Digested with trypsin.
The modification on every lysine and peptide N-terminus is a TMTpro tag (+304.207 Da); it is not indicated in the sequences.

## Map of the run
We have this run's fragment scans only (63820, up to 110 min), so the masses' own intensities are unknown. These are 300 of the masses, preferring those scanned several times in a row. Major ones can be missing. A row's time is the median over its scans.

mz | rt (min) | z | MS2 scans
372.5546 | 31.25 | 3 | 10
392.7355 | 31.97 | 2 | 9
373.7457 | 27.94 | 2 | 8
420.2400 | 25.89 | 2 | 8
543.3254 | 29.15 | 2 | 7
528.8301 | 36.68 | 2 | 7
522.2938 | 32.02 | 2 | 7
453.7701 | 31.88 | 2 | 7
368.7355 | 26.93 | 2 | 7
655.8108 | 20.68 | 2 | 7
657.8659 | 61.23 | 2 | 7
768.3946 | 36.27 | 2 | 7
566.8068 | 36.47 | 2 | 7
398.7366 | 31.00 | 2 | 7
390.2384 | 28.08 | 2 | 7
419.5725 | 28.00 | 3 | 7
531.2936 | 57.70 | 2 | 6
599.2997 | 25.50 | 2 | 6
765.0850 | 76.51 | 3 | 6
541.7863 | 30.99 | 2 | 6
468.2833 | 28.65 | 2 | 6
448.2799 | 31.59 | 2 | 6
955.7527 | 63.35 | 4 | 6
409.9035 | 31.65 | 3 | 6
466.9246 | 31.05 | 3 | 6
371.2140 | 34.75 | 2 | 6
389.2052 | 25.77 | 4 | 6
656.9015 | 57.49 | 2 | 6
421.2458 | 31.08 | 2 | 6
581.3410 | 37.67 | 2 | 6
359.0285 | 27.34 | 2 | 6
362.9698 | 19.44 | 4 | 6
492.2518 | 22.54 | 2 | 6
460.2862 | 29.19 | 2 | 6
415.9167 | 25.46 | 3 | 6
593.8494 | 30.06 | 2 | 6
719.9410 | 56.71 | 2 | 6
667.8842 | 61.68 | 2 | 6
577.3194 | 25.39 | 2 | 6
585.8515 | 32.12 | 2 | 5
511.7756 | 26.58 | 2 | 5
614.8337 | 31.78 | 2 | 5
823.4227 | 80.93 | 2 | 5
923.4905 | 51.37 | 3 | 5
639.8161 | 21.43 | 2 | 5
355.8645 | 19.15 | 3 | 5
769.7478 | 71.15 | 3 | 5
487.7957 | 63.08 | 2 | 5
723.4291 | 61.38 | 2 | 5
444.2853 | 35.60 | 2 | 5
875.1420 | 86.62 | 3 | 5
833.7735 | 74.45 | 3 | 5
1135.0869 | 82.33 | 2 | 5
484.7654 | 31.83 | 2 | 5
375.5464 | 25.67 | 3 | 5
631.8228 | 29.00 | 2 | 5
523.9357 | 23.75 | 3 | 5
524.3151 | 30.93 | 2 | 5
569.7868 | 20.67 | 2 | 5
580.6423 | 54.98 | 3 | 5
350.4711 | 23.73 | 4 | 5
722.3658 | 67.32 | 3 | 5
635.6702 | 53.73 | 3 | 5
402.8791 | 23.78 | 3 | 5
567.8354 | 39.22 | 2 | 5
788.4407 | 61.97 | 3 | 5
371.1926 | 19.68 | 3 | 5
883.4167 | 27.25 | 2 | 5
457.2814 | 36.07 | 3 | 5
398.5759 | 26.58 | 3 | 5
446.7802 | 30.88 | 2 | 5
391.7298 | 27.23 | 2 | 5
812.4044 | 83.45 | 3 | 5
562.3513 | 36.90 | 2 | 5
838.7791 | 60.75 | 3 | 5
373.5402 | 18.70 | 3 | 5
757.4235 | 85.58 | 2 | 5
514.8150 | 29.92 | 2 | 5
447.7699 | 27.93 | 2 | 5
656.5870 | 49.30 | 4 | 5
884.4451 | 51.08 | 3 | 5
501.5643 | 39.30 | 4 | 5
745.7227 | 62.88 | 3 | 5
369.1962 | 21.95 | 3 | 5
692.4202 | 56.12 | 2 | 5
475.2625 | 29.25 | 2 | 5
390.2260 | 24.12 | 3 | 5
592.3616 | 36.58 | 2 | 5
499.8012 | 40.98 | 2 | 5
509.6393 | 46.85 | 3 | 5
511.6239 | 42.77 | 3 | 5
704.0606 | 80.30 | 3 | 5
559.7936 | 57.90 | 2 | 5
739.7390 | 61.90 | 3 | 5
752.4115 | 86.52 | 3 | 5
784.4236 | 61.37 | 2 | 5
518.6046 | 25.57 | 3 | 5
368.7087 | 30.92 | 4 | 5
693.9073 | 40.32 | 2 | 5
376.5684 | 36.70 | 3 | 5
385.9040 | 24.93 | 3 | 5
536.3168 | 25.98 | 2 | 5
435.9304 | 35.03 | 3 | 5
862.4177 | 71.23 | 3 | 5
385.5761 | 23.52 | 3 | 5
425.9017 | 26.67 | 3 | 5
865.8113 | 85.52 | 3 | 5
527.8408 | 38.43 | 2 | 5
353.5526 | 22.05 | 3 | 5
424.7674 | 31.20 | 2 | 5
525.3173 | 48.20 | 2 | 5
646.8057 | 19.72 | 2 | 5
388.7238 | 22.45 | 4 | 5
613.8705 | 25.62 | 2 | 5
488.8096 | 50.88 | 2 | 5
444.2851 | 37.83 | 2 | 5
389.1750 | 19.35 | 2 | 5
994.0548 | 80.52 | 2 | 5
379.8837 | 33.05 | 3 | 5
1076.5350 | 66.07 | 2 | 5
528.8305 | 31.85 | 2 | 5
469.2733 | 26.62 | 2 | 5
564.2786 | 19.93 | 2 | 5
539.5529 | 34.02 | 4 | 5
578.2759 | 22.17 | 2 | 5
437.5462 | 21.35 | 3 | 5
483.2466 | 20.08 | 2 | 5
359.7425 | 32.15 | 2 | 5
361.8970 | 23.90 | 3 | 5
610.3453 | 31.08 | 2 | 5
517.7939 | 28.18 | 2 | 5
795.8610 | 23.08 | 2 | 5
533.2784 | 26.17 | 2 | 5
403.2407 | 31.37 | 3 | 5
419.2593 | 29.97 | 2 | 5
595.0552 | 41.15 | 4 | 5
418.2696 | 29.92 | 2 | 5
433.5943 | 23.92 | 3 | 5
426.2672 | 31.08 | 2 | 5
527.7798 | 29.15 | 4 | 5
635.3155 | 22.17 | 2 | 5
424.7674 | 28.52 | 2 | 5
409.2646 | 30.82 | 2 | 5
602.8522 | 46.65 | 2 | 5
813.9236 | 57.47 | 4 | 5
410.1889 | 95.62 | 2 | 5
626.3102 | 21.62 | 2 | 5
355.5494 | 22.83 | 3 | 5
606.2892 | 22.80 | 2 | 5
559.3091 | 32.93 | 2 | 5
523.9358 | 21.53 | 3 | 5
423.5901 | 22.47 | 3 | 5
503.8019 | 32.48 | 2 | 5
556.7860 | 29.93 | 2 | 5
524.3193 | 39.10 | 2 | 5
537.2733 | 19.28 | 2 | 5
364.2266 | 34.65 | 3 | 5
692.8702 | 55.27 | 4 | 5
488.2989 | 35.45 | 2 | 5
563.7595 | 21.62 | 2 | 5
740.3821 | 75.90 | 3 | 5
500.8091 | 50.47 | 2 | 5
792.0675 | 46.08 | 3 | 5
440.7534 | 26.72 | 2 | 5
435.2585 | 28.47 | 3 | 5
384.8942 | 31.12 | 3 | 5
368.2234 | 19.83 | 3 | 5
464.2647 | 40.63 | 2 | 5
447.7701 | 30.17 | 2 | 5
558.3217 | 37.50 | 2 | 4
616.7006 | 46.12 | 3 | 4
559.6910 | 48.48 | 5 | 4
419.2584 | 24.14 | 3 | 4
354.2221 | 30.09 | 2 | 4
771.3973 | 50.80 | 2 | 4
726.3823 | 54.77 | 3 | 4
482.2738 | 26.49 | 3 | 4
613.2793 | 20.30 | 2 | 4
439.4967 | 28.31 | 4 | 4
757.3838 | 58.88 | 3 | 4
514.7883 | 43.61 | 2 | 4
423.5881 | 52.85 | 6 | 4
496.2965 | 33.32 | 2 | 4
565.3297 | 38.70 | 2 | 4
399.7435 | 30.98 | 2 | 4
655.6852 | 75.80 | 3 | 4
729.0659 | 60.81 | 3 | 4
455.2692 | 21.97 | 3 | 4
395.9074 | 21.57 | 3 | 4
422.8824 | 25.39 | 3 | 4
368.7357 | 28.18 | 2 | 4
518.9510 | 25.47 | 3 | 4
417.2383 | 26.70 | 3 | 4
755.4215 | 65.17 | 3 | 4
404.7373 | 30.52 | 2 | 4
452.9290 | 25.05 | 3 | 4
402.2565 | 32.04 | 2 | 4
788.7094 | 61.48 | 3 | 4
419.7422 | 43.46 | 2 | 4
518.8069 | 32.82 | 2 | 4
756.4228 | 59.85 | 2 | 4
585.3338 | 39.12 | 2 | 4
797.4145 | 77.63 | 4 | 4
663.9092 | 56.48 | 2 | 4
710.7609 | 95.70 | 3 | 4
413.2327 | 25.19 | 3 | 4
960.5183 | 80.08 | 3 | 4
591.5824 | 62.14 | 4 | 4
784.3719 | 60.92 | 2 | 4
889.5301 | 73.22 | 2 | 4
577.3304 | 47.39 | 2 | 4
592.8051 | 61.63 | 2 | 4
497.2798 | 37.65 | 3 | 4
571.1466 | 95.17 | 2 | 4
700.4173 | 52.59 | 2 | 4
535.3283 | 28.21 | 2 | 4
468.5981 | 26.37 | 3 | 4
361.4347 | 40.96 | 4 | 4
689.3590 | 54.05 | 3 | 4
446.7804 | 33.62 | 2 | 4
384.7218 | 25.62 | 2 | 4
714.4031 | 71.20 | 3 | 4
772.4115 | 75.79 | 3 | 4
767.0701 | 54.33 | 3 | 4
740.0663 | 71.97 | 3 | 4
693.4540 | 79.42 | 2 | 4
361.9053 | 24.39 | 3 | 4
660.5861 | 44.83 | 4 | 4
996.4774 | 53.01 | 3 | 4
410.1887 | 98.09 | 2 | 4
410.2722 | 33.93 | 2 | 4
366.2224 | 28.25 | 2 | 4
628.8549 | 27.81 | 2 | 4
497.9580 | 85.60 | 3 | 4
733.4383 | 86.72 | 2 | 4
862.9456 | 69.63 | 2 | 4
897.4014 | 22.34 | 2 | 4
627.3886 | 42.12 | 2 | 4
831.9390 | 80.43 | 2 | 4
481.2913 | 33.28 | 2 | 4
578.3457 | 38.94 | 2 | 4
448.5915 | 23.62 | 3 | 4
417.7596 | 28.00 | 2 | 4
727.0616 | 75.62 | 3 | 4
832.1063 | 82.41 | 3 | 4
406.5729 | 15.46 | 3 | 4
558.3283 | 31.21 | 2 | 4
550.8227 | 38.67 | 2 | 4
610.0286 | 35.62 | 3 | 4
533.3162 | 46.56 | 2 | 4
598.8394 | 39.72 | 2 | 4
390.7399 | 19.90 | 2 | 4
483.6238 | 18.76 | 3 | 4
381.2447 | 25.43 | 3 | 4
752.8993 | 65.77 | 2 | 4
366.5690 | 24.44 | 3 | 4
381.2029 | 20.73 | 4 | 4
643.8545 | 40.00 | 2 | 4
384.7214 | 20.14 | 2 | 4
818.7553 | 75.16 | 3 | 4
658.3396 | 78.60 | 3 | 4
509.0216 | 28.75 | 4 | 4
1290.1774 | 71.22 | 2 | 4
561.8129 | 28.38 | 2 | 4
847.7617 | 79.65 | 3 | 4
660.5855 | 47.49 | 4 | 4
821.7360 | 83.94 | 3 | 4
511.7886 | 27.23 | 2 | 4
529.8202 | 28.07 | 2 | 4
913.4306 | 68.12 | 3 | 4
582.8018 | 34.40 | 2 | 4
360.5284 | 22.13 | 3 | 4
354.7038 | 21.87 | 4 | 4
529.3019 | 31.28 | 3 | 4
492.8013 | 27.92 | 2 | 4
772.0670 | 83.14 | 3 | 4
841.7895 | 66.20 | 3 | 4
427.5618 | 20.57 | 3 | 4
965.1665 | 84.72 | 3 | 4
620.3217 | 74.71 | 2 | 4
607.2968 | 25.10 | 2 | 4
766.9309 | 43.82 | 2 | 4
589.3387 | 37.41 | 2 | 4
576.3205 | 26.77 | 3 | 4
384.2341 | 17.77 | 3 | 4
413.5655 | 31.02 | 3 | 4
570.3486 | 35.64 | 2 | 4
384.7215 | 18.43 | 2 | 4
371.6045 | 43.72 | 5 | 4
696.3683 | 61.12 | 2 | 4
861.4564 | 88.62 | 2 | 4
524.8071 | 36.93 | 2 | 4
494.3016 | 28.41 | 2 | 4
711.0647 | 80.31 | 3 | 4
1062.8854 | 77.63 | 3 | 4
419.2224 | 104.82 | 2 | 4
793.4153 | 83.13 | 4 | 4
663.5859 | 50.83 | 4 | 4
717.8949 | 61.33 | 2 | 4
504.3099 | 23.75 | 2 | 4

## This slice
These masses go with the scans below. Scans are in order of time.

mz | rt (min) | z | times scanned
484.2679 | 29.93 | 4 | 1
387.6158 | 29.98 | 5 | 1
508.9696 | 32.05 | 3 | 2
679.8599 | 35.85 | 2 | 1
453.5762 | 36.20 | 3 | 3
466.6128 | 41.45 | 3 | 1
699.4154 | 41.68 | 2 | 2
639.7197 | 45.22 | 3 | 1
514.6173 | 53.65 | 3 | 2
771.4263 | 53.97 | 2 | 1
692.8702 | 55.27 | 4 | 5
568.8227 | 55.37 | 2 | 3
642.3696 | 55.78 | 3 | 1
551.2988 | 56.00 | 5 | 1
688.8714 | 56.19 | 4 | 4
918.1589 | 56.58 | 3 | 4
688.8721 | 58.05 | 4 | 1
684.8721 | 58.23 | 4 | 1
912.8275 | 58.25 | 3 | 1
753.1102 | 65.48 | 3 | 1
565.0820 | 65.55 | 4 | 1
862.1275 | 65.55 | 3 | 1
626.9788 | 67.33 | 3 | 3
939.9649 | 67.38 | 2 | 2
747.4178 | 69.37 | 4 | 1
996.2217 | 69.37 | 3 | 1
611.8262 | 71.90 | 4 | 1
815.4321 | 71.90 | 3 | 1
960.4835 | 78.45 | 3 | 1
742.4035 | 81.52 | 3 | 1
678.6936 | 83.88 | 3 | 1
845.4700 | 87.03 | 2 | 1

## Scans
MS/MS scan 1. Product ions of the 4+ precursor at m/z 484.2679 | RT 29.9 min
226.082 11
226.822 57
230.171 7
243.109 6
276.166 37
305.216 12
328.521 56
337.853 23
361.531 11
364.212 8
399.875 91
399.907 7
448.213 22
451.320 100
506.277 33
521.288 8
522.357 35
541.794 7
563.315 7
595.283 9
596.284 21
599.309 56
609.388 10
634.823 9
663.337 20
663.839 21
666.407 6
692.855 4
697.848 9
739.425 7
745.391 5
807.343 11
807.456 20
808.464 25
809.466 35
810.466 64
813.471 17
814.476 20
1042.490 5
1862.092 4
Match: HREFHADAGSAK - near certain, 99%
Fragment ions:
whole tag: 305.216
b5³⁺: 337.853
b6³⁺: 361.531
b3²⁺: 364.212
b7³⁺: 399.875
y1: 451.320
b5²⁺: 506.277
y2: 522.357
b6²⁺: 541.794
b7²⁺: 599.309
y3: 609.388
b8²⁺: 634.823
b9²⁺: 663.337
b9²⁺ iso1: 663.839
y4: 666.407
b10-H2O²⁺: 697.848

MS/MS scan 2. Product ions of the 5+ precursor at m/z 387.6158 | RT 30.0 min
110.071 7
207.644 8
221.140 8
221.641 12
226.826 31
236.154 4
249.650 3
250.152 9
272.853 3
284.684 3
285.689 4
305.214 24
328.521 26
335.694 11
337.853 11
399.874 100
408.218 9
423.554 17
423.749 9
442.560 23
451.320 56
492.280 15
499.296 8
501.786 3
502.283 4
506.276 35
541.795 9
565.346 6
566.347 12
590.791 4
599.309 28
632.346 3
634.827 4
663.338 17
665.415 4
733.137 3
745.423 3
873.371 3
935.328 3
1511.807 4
Same neutral mass as scan 1, at another charge and at about the same time. Recurring here: that scan's b5²⁺, b5³⁺, b6²⁺, b7²⁺, b7³⁺, b8²⁺, b9²⁺ and y1.
Match: HREFHADAGSAK - very likely, 95%
Fragment ions:
Imm-H: 110.071
b1²⁺: 221.641
whole tag: 305.214
b5³⁺: 337.853
b7³⁺: 399.874
b8³⁺: 423.554
b9³⁺: 442.560
y1: 451.320
b5²⁺: 506.276
b6²⁺: 541.795
b7-NH3²⁺: 590.791
b7²⁺: 599.309
b8²⁺: 634.827
b9²⁺: 663.338

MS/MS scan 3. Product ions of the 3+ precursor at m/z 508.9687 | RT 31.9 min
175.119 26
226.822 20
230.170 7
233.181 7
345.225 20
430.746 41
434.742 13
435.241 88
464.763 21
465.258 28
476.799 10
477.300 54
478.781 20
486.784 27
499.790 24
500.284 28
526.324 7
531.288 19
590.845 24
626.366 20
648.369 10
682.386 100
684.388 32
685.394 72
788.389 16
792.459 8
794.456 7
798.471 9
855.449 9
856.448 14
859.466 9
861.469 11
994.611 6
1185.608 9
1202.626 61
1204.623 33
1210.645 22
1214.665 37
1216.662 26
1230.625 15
Match: KAGEGEAVR - very likely, 90%
Fragment ions:
y1: 175.119
y3: 345.225
b5²⁺: 526.324
y5: 531.288
b6²⁺: 590.845
b7²⁺: 626.366
y8: 788.389
b4: 994.611

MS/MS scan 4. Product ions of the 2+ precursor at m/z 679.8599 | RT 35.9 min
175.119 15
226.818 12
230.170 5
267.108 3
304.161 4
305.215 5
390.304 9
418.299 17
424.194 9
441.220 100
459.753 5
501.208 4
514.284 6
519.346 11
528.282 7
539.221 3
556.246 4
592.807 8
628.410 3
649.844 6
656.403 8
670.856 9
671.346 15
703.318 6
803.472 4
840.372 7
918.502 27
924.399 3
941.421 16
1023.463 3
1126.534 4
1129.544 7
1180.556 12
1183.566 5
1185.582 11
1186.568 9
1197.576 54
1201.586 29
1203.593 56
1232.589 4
Match: ITHFDHER - near certain, 99%
Fragment ions:
y1: 175.119
HE internal: 267.108
y2: 304.161
whole tag: 305.215
a1: 390.304
b1: 418.299
y3-NH3: 424.194
y3: 441.220
b5²⁺: 459.753
THFD internal: 501.208
b2: 519.346
b6²⁺: 528.282
y4-NH3: 539.221
y4: 556.246
b7²⁺: 592.807
a3: 628.410
b3: 656.403
precursor-H2O²⁺: 670.856
precursor-NH3²⁺: 671.346
y5: 703.318
b4: 803.472
y6: 840.372
b5: 918.502
y7-NH3: 924.399
y7: 941.421

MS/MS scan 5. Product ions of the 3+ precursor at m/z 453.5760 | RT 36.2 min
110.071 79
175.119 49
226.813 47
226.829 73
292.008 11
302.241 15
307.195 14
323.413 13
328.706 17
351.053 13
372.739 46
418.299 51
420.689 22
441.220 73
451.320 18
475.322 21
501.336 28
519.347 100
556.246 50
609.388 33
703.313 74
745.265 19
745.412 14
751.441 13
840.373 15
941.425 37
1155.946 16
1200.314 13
The same neutral mass as scan 4, at another charge and at about the same time. Recurring here: that scan's b1, b2, y1, y3, y4, y5, y6 and y7.
Match: ITHFDHER - near certain, 99%
Fragment ions:
Imm-H: 110.071
y1: 175.119
b3²⁺: 328.706
b1: 418.299
y6²⁺: 420.689
y3: 441.220
b2-H2O: 501.336
b2: 519.347
y4: 556.246
y5: 703.313
y6: 840.373
y7: 941.425

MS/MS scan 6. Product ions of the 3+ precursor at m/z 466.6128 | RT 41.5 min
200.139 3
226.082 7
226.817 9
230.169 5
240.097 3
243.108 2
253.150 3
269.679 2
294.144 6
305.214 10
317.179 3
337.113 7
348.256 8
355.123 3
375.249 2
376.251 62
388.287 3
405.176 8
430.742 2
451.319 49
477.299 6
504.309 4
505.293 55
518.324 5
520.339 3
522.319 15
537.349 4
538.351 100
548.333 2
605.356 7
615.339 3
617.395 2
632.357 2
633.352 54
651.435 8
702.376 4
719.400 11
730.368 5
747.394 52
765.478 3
Match: AEQNLSK - near certain, 99%
Fragment ions:
QN internal: 243.108
y2²⁺: 269.679
whole tag: 305.214
a1: 348.256
b1: 376.251
y1: 451.319
a2: 477.299
b2: 505.293
y2-H2O: 520.339
y2: 538.351
a3: 605.356
b3-H2O: 615.339
b3: 633.352
y3: 651.435
a4: 719.400
b4-NH3: 730.368
b4: 747.394
y4: 765.478

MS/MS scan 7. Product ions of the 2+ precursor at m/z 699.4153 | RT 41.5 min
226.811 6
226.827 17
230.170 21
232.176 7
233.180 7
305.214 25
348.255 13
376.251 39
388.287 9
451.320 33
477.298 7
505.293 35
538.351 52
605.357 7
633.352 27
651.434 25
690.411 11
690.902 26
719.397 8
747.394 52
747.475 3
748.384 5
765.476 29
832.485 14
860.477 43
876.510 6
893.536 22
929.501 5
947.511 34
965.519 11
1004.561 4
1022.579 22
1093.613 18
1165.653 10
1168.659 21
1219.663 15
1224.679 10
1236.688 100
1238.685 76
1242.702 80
The same neutral mass as scan 6, in a different charge state and at about the same time. The peaks in common include that scan's b1, b2, b3, b4, y1, y2, y3 and y4.
Match: AEQNLSK - near certain, 99%
Fragment ions:
whole tag: 305.214
a1: 348.255
b1: 376.251
y1: 451.320
a2: 477.298
b2: 505.293
y2: 538.351
a3: 605.357
b3: 633.352
y3: 651.434
precursor-H2O²⁺: 690.411
precursor-NH3²⁺: 690.902
a4: 719.397
b4: 747.394
y4: 765.476
a5: 832.485
b5: 860.477
y5-NH3: 876.510
y5: 893.536
b6-H2O: 929.501
b6: 947.511
y6-H2O: 1004.561
y6: 1022.579

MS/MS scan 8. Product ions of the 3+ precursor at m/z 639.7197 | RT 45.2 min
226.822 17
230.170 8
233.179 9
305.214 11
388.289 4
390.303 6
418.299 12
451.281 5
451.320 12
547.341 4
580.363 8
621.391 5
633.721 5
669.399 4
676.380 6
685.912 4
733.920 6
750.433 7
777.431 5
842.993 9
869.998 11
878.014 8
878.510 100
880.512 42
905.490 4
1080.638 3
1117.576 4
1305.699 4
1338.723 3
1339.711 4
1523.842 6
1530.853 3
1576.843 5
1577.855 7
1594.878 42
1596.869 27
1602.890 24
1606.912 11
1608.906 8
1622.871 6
Match: IEETQKEK - near certain, 99%
Fragment ions:
whole tag: 305.214
a1: 390.303
b1: 418.299
y1: 451.320
b2: 547.341
y2: 580.363
y5²⁺: 621.391
precursor-H2O³⁺: 633.721
b6²⁺: 669.399
b3: 676.380
y6²⁺: 685.912
b7²⁺: 733.920
y7²⁺: 750.433
b4: 777.431
b5: 905.490

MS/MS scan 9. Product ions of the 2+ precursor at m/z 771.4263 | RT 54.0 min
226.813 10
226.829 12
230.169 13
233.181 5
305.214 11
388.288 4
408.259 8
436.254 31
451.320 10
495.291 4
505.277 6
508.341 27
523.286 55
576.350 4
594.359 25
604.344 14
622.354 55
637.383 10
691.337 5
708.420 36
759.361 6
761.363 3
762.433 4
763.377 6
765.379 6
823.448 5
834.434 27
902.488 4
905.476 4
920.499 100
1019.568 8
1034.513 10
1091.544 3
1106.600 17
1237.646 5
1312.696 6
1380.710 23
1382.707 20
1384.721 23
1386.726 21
Match: MSVPDAEGK - near certain, 99%
Fragment ions:
whole tag: 305.214
a1: 408.259
b1: 436.254
y1: 451.320
a2: 495.291
b2-H2O: 505.277
y2: 508.341
b2: 523.286
a3: 594.359
b3-H2O: 604.344
b3: 622.354
y3: 637.383
y4: 708.420
y5: 823.448
b5: 834.434
y6-H2O: 902.488
b6: 905.476
y6: 920.499
y7: 1019.568
b7: 1034.513
b8: 1091.544
y8: 1106.600

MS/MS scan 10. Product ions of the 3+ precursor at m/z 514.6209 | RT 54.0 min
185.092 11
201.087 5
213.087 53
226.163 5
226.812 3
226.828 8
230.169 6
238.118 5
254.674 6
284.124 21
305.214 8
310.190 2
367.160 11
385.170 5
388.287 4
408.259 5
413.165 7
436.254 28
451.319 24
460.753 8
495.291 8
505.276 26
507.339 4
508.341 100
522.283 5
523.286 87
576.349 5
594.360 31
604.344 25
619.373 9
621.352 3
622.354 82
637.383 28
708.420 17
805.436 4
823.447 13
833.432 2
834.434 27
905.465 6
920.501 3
The same neutral mass as scan 9, at another charge and at about the same time. Shared peaks include scan 9's b5, b6, y1, y2, y3, y4, y5 and y6.
Match: MSVPDAEGK - near certain, 99%
Fragment ions:
PD-CO internal: 185.092
AE internal: 201.087
PD internal: 213.087
y1²⁺: 226.163
y2²⁺: 254.674
PDA internal: 284.124
whole tag: 305.214
y3-H2O²⁺: 310.190
a1: 408.259
PDAE internal: 413.165
b1: 436.254
y1: 451.319
y6²⁺: 460.753
a2: 495.291
b2-H2O: 505.276
y2: 508.341
b2: 523.286
a3: 594.360
b3-H2O: 604.344
y3-H2O: 619.373
b3: 622.354
y3: 637.383
y4: 708.420
y5-H2O: 805.436
y5: 823.447
b5: 834.434
b6: 905.465
y6: 920.501

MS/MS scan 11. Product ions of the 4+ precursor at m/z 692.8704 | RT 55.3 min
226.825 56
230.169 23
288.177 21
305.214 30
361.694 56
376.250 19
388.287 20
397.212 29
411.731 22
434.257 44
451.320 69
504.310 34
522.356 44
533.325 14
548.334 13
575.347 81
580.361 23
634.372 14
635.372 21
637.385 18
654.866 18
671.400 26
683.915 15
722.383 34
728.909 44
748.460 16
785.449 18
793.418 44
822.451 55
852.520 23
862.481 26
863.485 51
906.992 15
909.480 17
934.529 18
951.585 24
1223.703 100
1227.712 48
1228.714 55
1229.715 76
Match: AQAM(+15.99)AYDQIDKSP(+15.99)EEK - likely, 75%
Fragment ions:
whole tag: 305.214
b1: 376.250
y4²⁺: 411.731
y1: 451.320
b2: 504.310
b3: 575.347
y2: 580.361
y6²⁺: 671.400
b4: 722.383
y7²⁺: 728.909
y8²⁺: 785.449
b5: 793.418
y4: 822.451
y10²⁺: 906.992
y5: 909.480

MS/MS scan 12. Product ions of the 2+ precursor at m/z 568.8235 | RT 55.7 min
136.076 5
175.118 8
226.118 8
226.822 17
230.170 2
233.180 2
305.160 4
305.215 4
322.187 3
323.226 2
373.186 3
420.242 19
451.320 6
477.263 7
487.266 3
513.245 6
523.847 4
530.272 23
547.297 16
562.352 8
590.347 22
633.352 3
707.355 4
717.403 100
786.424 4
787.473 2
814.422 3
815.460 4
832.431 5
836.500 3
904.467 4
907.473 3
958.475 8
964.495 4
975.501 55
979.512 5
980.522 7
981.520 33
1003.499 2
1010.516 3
Match: N(+0.98)GIPQFR - near certain, 98%
Fragment ions:
y1: 175.118
PQ internal: 226.118
y2-NH3: 305.160
whole tag: 305.215
y2: 322.187
PQF internal: 373.186
b1: 420.242
b2: 477.263
y4-NH3: 530.272
y4: 547.297
a3: 562.352
b3: 590.347
y6: 717.403
b5: 815.460

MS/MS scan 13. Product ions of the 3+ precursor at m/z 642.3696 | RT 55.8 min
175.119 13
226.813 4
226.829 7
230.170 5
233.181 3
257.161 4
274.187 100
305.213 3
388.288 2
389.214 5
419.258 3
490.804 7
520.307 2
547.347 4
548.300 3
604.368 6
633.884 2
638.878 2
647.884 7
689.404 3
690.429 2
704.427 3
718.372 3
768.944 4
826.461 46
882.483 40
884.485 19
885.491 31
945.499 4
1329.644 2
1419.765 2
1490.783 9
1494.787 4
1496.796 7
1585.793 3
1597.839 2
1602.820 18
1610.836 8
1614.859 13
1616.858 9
Match: NEKLNSLEDVR - near certain, 99%
Fragment ions:
y1: 175.119
y2-NH3: 257.161
y2: 274.187
whole tag: 305.213
y3: 389.214
b1: 419.258
b3²⁺: 490.804
a2: 520.307
b4²⁺: 547.347
b2: 548.300
b5²⁺: 604.368
b6-H2O²⁺: 638.878
b6²⁺: 647.884
y9²⁺: 689.404
b7²⁺: 704.427
y6: 718.372
b8²⁺: 768.944
b9²⁺: 826.461
y8: 945.499

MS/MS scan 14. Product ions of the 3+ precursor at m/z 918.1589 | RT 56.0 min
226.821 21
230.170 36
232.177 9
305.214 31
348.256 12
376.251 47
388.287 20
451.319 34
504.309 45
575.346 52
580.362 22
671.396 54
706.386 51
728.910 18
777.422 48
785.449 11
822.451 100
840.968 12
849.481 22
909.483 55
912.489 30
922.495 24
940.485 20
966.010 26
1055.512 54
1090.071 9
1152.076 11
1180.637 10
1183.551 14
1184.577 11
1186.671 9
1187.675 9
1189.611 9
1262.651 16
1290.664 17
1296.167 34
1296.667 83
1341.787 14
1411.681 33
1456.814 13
Match: AQAMAYDQIDKSP(+15.99)EEK - near certain, 99%
Fragment ions:
whole tag: 305.214
a1: 348.256
b1: 376.251
y1: 451.319
b2: 504.309
b3: 575.346
y2: 580.362
y6²⁺: 671.396
b4: 706.386
y7²⁺: 728.910
b5: 777.422
y8²⁺: 785.449
y4: 822.451
y9-NH3²⁺: 840.968
y9²⁺: 849.481
y5: 909.483
precursor-NH3³⁺: 912.489
b11²⁺: 922.495
b6: 940.485
b12²⁺: 966.010
b7: 1055.512
b9: 1296.667
y6: 1341.787
b10: 1411.681
y7: 1456.814

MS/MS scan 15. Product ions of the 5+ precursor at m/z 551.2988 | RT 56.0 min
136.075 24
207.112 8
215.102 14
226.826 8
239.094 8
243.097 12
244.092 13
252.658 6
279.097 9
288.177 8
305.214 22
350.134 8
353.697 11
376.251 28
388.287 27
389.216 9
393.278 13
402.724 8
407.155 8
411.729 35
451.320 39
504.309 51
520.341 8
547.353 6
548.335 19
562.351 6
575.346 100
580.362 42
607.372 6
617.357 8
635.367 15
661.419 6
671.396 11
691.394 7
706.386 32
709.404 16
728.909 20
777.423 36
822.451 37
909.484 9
The same neutral mass as scan 14, at another charge and at about the same time. Shared peaks include scan 14's b4, b5, y1, y2, y4, y5, y6²⁺ and y7²⁺.
Match: AQAMAYDQIDKSP(+15.99)EEK - near certain, 99%
Fragment ions:
Imm-Y: 136.075
P(+15.99)E-CO internal: 215.102
P(+15.99)E internal: 243.097
DQ internal: 244.092
YD internal: 279.097
whole tag: 305.214
AYD internal: 350.134
b1: 376.251
y4-H2O²⁺: 402.724
YDQ internal: 407.155
y4²⁺: 411.729
y1: 451.320
b2: 504.309
KS internal: 520.341
a3: 547.353
DK internal: 548.335
y2-H2O: 562.351
b3: 575.346
y2: 580.362
DKS-H2O internal: 617.357
DKS internal: 635.367
IDK internal: 661.419
y6²⁺: 671.396
y3-H2O: 691.394
b4: 706.386
y3: 709.404
y7²⁺: 728.909
b5: 777.423
y4: 822.451
y5: 909.484

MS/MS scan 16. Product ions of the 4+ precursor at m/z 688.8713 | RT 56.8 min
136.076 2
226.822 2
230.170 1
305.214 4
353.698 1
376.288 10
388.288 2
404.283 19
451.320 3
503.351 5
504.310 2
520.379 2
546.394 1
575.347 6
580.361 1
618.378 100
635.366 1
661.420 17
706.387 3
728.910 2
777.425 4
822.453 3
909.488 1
The same neutral mass as scan 14, in a different charge state. Recurring here: that scan's b3, b4, b5, y1, y2, y4, y5 and y7²⁺.
Match: AQAMAYDQIDKSP(+15.99)EEK - very likely, 90%
Fragment ions:
Imm-Y: 136.076
whole tag: 305.214
y1: 451.320
b2: 504.310
b3: 575.347
y2: 580.361
b4: 706.387
y7²⁺: 728.910
b5: 777.425
y4: 822.453
y5: 909.488

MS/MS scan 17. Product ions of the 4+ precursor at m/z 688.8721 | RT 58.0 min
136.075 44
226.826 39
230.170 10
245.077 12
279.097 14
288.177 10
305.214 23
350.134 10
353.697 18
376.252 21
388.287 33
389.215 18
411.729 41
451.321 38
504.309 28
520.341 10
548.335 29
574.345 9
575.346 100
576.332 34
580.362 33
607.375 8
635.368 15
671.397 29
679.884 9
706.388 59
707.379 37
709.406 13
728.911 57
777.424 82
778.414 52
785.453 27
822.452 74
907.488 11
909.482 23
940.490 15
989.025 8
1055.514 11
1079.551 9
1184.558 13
Same neutral mass as scan 15, in a different charge state, but 2 min later. Recurring here: that scan's y1, y2, y3, y4, y4²⁺, y5, y6²⁺ and y7²⁺.
Match: AQAMAYDQIDKSP(+15.99)EEK - very likely, 90%
Fragment ions:
Imm-Y: 136.075
YD internal: 279.097
whole tag: 305.214
AYD internal: 350.134
b1: 376.252
y4²⁺: 411.729
y1: 451.321
b2: 504.309
KS internal: 520.341
DK internal: 548.335
b3: 575.346
y2: 580.362
DKS internal: 635.368
y6²⁺: 671.397
b4: 706.388
y3: 709.406
y7²⁺: 728.911
b5: 777.424
y8²⁺: 785.453
y4: 822.452
y5: 909.482
b6: 940.490
b7: 1055.514

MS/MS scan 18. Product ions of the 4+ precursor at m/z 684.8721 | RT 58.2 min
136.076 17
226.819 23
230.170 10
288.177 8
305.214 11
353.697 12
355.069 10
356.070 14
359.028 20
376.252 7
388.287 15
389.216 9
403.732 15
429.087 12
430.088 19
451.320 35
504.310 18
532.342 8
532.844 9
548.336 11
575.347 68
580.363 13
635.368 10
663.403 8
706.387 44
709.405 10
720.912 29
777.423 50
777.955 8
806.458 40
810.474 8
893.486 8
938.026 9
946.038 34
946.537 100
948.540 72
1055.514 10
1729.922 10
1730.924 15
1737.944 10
Against scan 14, this peptide measures about 16.00 Da lighter. The peaks in common include that scan's b1, b2, b3, b4, b5, b7, y1 and y2. Shifted by that mass, divided by the ion's charge: that scan's y4 to 806.458, y5 to 893.486, y6²⁺ to 663.403, y7²⁺ to 720.912.
Match: AQAMAYDQIDKSPEEK - near certain, 99%
Fragment ions:
Imm-Y: 136.076
whole tag: 305.214
b1: 376.252
y4²⁺: 403.732
y1: 451.320
b2: 504.310
DK internal: 548.336
b3: 575.347
y2: 580.363
DKS internal: 635.368
y6²⁺: 663.403
b4: 706.387
y3: 709.405
y7²⁺: 720.912
b5: 777.423
y4: 806.458
y5: 893.486
b7: 1055.514

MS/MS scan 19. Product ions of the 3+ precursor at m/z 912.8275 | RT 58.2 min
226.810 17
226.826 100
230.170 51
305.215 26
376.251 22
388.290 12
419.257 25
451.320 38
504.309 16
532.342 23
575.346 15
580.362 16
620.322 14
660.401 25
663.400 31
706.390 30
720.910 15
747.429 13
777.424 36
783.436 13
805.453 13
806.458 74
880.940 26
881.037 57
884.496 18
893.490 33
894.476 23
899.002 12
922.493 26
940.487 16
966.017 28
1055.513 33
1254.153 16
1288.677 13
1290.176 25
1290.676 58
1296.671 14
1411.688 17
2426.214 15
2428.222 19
Same neutral mass as scan 18, at another charge and at about the same time. Recurring here: scan 18's b5, b7, y1, y2, y4, y5, y6²⁺ and y7²⁺.
Match: AQAMAYDQIDKSPEEK - near certain, 99%
Fragment ions:
whole tag: 305.215
b1: 376.251
y1: 451.320
b2: 504.309
b3: 575.346
y2: 580.362
y6²⁺: 663.400
b4: 706.390
y7²⁺: 720.910
b5: 777.424
y4: 806.458
y5: 893.490
y10²⁺: 899.002
b11²⁺: 922.493
b6: 940.487
b12²⁺: 966.017
b7: 1055.513
b9: 1296.671
b10: 1411.688

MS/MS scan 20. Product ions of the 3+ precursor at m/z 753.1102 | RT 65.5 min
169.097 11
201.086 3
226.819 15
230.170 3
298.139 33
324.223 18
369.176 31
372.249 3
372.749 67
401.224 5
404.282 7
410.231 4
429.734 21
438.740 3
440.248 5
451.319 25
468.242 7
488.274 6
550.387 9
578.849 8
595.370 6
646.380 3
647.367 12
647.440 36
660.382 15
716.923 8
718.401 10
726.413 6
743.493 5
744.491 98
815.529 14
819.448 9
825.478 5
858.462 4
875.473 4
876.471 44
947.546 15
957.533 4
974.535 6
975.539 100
Match: VQDATGVPAEAVAPPVK - very likely, 90%
Fragment ions:
PA internal: 169.097
AE internal: 201.086
PAE internal: 298.139
y3²⁺: 324.223
PAEA internal: 369.176
y4²⁺: 372.749
b1: 404.282
y1: 451.319
PAEAV internal: 468.242
y2: 550.387
b3: 647.367
y3: 647.440
b4: 718.401
y4: 744.491
y5: 815.529
b5: 819.448
b6-H2O: 858.462
b6: 876.471
a7: 947.546
b7-H2O: 957.533
b7: 975.539

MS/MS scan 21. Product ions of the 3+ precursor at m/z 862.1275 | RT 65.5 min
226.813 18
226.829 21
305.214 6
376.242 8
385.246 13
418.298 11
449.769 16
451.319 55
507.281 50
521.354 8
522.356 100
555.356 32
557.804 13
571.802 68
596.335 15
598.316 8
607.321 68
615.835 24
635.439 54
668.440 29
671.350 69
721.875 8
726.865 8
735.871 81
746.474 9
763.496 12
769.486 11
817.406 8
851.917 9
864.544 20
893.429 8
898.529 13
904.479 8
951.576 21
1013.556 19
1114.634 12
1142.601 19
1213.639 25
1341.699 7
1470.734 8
Match: LHITEDEAQEYSTQLAK - near certain, 99%
Fragment ions:
whole tag: 305.214
b4-H2O²⁺: 376.242
b4²⁺: 385.246
b1: 418.298
b5²⁺: 449.769
y1: 451.319
b6²⁺: 507.281
y2: 522.356
b2: 555.356
b7²⁺: 571.802
b8-H2O²⁺: 598.316
b8²⁺: 607.321
y3: 635.439
b3: 668.440
b9²⁺: 671.350
b10-H2O²⁺: 726.865
b10²⁺: 735.871
y4-NH3: 746.474
y4: 763.496
b4: 769.486
b11²⁺: 817.406
b12-H2O²⁺: 851.917
y5: 864.544
b5: 898.529
y6: 951.576
b6: 1013.556
y7: 1114.634
b7: 1142.601
b8: 1213.639
b9: 1341.699
b10: 1470.734

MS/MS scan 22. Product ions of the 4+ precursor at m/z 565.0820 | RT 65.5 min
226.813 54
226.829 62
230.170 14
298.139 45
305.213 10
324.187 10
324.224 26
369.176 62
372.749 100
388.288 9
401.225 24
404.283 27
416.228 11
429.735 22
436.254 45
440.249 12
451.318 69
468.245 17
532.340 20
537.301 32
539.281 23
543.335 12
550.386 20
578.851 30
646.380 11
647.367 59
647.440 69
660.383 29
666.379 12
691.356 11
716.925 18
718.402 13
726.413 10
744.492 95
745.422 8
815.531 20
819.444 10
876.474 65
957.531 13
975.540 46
Same neutral mass as scan 20, at another charge and at about the same time. Recurring here: scan 20's b7, y1, y2, y3, y3²⁺, y4, y4²⁺ and y5.
Match: VQDATGVPAEAVAPPVK - near certain, 99%
Fragment ions:
PAE internal: 298.139
whole tag: 305.213
y3²⁺: 324.224
PAEA internal: 369.176
y4²⁺: 372.749
b1: 404.283
y1: 451.318
PAEAV internal: 468.245
b2: 532.340
PAEAVA internal: 539.281
y2: 550.386
b3: 647.367
y3: 647.440
b4: 718.402
y4: 744.492
y5: 815.531
b5: 819.444
b6: 876.474
b7-H2O: 957.531
b7: 975.540

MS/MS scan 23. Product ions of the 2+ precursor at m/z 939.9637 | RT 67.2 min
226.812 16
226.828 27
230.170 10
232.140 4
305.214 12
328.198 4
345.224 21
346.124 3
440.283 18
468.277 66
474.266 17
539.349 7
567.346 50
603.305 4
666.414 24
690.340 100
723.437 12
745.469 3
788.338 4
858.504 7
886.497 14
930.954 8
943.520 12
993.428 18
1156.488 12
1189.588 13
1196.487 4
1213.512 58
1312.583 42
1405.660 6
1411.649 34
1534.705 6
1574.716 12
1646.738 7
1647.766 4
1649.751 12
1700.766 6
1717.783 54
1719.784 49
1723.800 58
Match: YVVGYGMDSEELGR - likely, 70%; else YVVGYGMDSEEIGR - long shot, 30%
Fragment ions, taking the likeliest candidate:
y2: 232.140
whole tag: 305.214
y3-NH3: 328.198
y3: 345.224
SEE internal: 346.124
a1: 440.283
b1: 468.277
y4: 474.266
a2: 539.349
b2: 567.346
y5: 603.305
b3: 666.414
y6: 690.340
b4: 723.437
y7-NH3: 788.338
a5: 858.504
b5: 886.497
precursor-H2O²⁺: 930.954
b6: 943.520
y9: 993.428
y10: 1156.488
b8: 1189.588
y11-NH3: 1196.487
y11: 1213.512
y12: 1312.583
b10: 1405.660
y13: 1411.649
b11: 1534.705

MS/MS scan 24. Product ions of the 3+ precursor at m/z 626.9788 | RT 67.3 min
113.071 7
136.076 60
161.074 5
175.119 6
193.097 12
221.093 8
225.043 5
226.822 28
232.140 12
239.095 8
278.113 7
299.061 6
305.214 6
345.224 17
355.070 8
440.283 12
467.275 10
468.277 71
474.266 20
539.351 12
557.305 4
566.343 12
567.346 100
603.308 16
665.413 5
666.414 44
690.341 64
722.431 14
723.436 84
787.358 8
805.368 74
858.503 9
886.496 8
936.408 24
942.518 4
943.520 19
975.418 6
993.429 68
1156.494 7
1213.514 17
Match: YVVGYGMDSEELGR - likely, 70%; else YVVGYGMDSEEIGR - long shot, 30%
Fragment ions, taking the likeliest candidate:
Imm-Y: 136.076
y1: 175.119
GY-CO internal: 193.097
GY internal: 221.093
y2: 232.140
GYG internal: 278.113
whole tag: 305.214
y3: 345.224
a1: 440.283
b1: 468.277
y4: 474.266
a2: 539.351
b2: 567.346
y5: 603.308
b3: 666.414
y6: 690.341
b4: 723.436
y7-H2O: 787.358
y7: 805.368
a5: 858.503
b5: 886.496
y8: 936.408
b6: 943.520
y9-H2O: 975.418
y9: 993.429
y10: 1156.494
y11: 1213.514

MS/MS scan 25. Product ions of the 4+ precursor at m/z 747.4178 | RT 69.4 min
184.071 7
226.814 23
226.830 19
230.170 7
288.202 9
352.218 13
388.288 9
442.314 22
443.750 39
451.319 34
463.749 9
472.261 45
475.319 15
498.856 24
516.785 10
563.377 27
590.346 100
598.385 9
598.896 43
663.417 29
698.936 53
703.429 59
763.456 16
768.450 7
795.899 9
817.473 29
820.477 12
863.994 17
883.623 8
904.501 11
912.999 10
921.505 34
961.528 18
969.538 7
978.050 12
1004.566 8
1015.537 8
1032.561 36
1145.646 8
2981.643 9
Match: GLDINSGALDSNEAEAEIKK - near certain, 99%
Fragment ions:
y2²⁺: 442.314
y1: 451.319
b2: 475.319
y3²⁺: 498.856
y4²⁺: 563.377
b3: 590.346
y5²⁺: 598.896
y6²⁺: 663.417
y7²⁺: 698.936
b4: 703.429
y8²⁺: 763.456
b5: 817.473
y9²⁺: 820.477
y10²⁺: 863.994
y2: 883.623
b6: 904.501
y11-NH3²⁺: 912.999
y11²⁺: 921.505
b7: 961.528
y12-NH3²⁺: 969.538
y12²⁺: 978.050
y13-H2O²⁺: 1004.566
b8-NH3: 1015.537
b8: 1032.561
b9: 1145.646

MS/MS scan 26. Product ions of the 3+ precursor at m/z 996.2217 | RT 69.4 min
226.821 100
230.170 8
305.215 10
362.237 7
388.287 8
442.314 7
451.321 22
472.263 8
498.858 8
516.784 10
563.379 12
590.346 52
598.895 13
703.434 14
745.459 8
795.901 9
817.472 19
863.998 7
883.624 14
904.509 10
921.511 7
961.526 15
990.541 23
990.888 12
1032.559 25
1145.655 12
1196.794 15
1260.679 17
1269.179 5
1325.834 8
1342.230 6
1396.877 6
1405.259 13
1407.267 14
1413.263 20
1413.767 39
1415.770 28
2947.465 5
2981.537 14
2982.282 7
Same neutral mass as scan 25, in a different charge state and at about the same time. Shared peaks include that scan's y1, y2, y2²⁺, y3²⁺, y4²⁺, y5²⁺, y10²⁺ and y11²⁺.
Match: GLDINSGALDSNEAEAEIKK - near certain, 99%
Fragment ions:
whole tag: 305.215
b1: 362.237
y2²⁺: 442.314
y1: 451.321
y3²⁺: 498.858
y4²⁺: 563.379
b3: 590.346
y5²⁺: 598.895
b4: 703.434
b5: 817.472
y10²⁺: 863.998
y2: 883.624
b6: 904.509
y11²⁺: 921.511
b7: 961.526
precursor-NH3³⁺: 990.541
b8: 1032.559
b9: 1145.655
y5: 1196.794
b10: 1260.679
y6: 1325.834
y7: 1396.877

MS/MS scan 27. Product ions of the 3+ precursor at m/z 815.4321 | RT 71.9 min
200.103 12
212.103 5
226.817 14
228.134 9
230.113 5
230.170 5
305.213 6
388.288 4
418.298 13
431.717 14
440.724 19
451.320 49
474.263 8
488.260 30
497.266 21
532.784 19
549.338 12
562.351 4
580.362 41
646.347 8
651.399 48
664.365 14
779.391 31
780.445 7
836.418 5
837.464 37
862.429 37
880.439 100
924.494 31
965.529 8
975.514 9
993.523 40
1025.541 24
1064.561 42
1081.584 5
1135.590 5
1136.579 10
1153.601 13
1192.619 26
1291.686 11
Match: LMDDTIAQVQTSGEAEK - near certain, 99%
Fragment ions:
AQ internal: 200.103
QT-H2O internal: 212.103
QV internal: 228.134
QT internal: 230.113
whole tag: 305.213
b1: 418.298
y1: 451.320
b2: 549.338
y2-H2O: 562.351
y2: 580.362
y3: 651.399
b3: 664.365
b4: 779.391
y4: 780.445
y5: 837.464
b5-H2O: 862.429
b5: 880.439
y6: 924.494
a6: 965.529
b6-H2O: 975.514
b6: 993.523
y7: 1025.541
b7: 1064.561
y8-H2O: 1135.590
y8-NH3: 1136.579
y8: 1153.601
b8: 1192.619
b9: 1291.686

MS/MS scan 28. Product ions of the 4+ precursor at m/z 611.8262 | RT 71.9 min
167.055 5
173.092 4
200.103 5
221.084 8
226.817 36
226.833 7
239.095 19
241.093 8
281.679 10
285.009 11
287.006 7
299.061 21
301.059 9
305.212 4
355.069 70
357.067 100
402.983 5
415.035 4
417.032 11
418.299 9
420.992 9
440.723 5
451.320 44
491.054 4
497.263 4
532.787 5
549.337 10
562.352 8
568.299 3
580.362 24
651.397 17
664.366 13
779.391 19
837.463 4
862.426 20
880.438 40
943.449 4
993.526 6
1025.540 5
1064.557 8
The same neutral mass as scan 27, in a different charge state and at about the same time. The peaks in common include scan 27's b5, b6, b7, y1, y2, y3, y5 and y7.
Match: LMDDTIAQVQTSGEAEK - near certain, 99%
Fragment ions:
y2-H2O²⁺: 281.679
whole tag: 305.212
b1: 418.299
y1: 451.320
b2: 549.337
y2-H2O: 562.352
y8-H2O²⁺: 568.299
y2: 580.362
y3: 651.397
b3: 664.366
b4: 779.391
y5: 837.463
b5-H2O: 862.426
b5: 880.438
b6: 993.526
y7: 1025.540
b7: 1064.557

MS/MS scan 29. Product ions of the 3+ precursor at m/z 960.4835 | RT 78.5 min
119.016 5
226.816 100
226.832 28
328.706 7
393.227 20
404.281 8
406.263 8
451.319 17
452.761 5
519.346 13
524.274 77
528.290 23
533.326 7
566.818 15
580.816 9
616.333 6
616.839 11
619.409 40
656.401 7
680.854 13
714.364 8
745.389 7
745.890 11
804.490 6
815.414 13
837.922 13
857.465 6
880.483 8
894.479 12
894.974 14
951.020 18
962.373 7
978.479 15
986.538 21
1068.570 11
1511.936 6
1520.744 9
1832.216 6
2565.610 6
Match: TLHEFDIAEANENIYTWPQGAR - near certain, 99%
Fragment ions:
b3²⁺: 328.706
b4²⁺: 393.227
b1: 406.263
b2: 519.346
b6²⁺: 524.274
y5: 528.290
b7²⁺: 580.816
b8²⁺: 616.333
b3: 656.401
b9²⁺: 680.854
y6: 714.364
y7: 815.414
b12²⁺: 837.922
y8: 978.479

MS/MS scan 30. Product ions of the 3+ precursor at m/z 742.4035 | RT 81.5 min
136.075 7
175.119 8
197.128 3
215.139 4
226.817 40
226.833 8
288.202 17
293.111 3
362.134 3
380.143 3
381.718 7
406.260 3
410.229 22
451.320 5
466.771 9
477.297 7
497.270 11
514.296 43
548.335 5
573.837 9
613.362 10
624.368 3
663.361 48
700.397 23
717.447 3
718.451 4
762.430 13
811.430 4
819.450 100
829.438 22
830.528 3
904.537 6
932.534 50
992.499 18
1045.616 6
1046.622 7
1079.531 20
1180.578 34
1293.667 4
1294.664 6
Match: TAADVGLITSYESVPELR - near certain, 99%
Fragment ions:
Imm-Y: 136.075
y1: 175.119
VP internal: 197.128
IT internal: 215.139
y2: 288.202
YE internal: 293.111
SYE-H2O internal: 362.134
SYE internal: 380.143
b1: 406.260
b2: 477.297
y4-NH3: 497.270
y4: 514.296
b3: 548.335
y5: 613.362
b4: 663.361
y6: 700.397
b5: 762.430
y7-H2O: 811.430
b6: 819.450
y7: 829.438
a7: 904.537
b7: 932.534
y8: 992.499
b8: 1045.616
b8 iso1: 1046.622
y9: 1079.531
y10: 1180.578
y11: 1293.667
y11 iso1: 1294.664

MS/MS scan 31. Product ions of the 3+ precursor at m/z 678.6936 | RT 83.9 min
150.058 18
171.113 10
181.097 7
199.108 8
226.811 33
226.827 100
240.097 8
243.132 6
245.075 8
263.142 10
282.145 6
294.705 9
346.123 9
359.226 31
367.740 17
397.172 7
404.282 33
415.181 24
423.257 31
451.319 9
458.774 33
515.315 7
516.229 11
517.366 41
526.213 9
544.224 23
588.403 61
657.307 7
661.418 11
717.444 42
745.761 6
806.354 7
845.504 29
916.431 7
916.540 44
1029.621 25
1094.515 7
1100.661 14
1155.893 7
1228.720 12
Match: VLAEQALAQPTTDELM - near certain, 99%
Fragment ions:
y1: 150.058
PT-CO internal: 171.113
PT-H2O internal: 181.097
PT internal: 199.108
EL internal: 243.132
DE internal: 245.075
y2: 263.142
TDE internal: 346.123
b1: 404.282
PTTD internal: 415.181
b2: 517.366
PTTDE internal: 544.224
b3: 588.403
PTTDEL internal: 657.307
b4: 717.444
y7: 806.354
b5: 845.504
b6: 916.540
b7: 1029.621
b8: 1100.661
b9: 1228.720

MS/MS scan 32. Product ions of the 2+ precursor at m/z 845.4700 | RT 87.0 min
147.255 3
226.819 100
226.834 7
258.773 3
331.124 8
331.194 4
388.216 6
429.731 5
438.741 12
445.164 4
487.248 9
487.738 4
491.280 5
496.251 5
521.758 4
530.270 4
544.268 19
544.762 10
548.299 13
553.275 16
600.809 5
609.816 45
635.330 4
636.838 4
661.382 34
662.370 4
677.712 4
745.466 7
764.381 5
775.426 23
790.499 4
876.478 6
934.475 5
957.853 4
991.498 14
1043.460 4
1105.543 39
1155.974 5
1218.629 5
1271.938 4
Match: DAGINTDNIVALGL - near certain, 99%
Fragment ions:
NTD internal: 331.124
NTDN internal: 445.164
b2: 491.280
b3: 548.299
b4: 661.382
b5: 775.426
b6: 876.478
b7: 991.498
b8: 1105.543
b9: 1218.629

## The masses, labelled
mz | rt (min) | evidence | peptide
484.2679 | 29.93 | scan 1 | HREFHADAGSAK
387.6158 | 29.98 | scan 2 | HREFHADAGSAK
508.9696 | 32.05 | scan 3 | KAGEGEAVR
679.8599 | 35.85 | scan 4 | ITHFDHER
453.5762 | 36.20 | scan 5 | ITHFDHER
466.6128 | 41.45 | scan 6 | AEQNLSK
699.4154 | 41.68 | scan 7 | AEQNLSK
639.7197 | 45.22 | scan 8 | IEETQKEK
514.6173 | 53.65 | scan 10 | MSVPDAEGK
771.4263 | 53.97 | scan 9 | MSVPDAEGK
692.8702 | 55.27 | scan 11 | AQAM(+15.99)AYDQIDKSP(+15.99)EEK (uncertain)
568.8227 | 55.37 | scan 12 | N(+0.98)GIPQFR
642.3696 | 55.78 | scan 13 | NEKLNSLEDVR
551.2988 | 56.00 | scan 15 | AQAMAYDQIDKSP(+15.99)EEK
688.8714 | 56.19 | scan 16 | AQAMAYDQIDKSP(+15.99)EEK
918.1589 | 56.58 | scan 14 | AQAMAYDQIDKSP(+15.99)EEK
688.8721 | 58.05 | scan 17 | AQAMAYDQIDKSP(+15.99)EEK
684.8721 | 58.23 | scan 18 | AQAMAYDQIDKSPEEK
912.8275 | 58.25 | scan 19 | AQAMAYDQIDKSPEEK
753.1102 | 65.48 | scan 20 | VQDATGVPAEAVAPPVK
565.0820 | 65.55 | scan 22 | VQDATGVPAEAVAPPVK
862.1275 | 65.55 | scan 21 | LHITEDEAQEYSTQLAK
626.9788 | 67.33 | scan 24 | YVVGYGMDSEELGR (I or L uncertain)
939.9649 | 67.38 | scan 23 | YVVGYGMDSEELGR (I or L uncertain)
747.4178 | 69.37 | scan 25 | GLDINSGALDSNEAEAEIKK
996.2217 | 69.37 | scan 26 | GLDINSGALDSNEAEAEIKK
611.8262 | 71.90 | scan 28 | LMDDTIAQVQTSGEAEK
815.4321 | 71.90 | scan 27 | LMDDTIAQVQTSGEAEK
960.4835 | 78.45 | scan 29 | TLHEFDIAEANENIYTWPQGAR
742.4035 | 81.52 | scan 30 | TAADVGLITSYESVPELR
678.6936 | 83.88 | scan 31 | VLAEQALAQPTTDELM
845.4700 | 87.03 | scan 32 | DAGINTDNIVALGL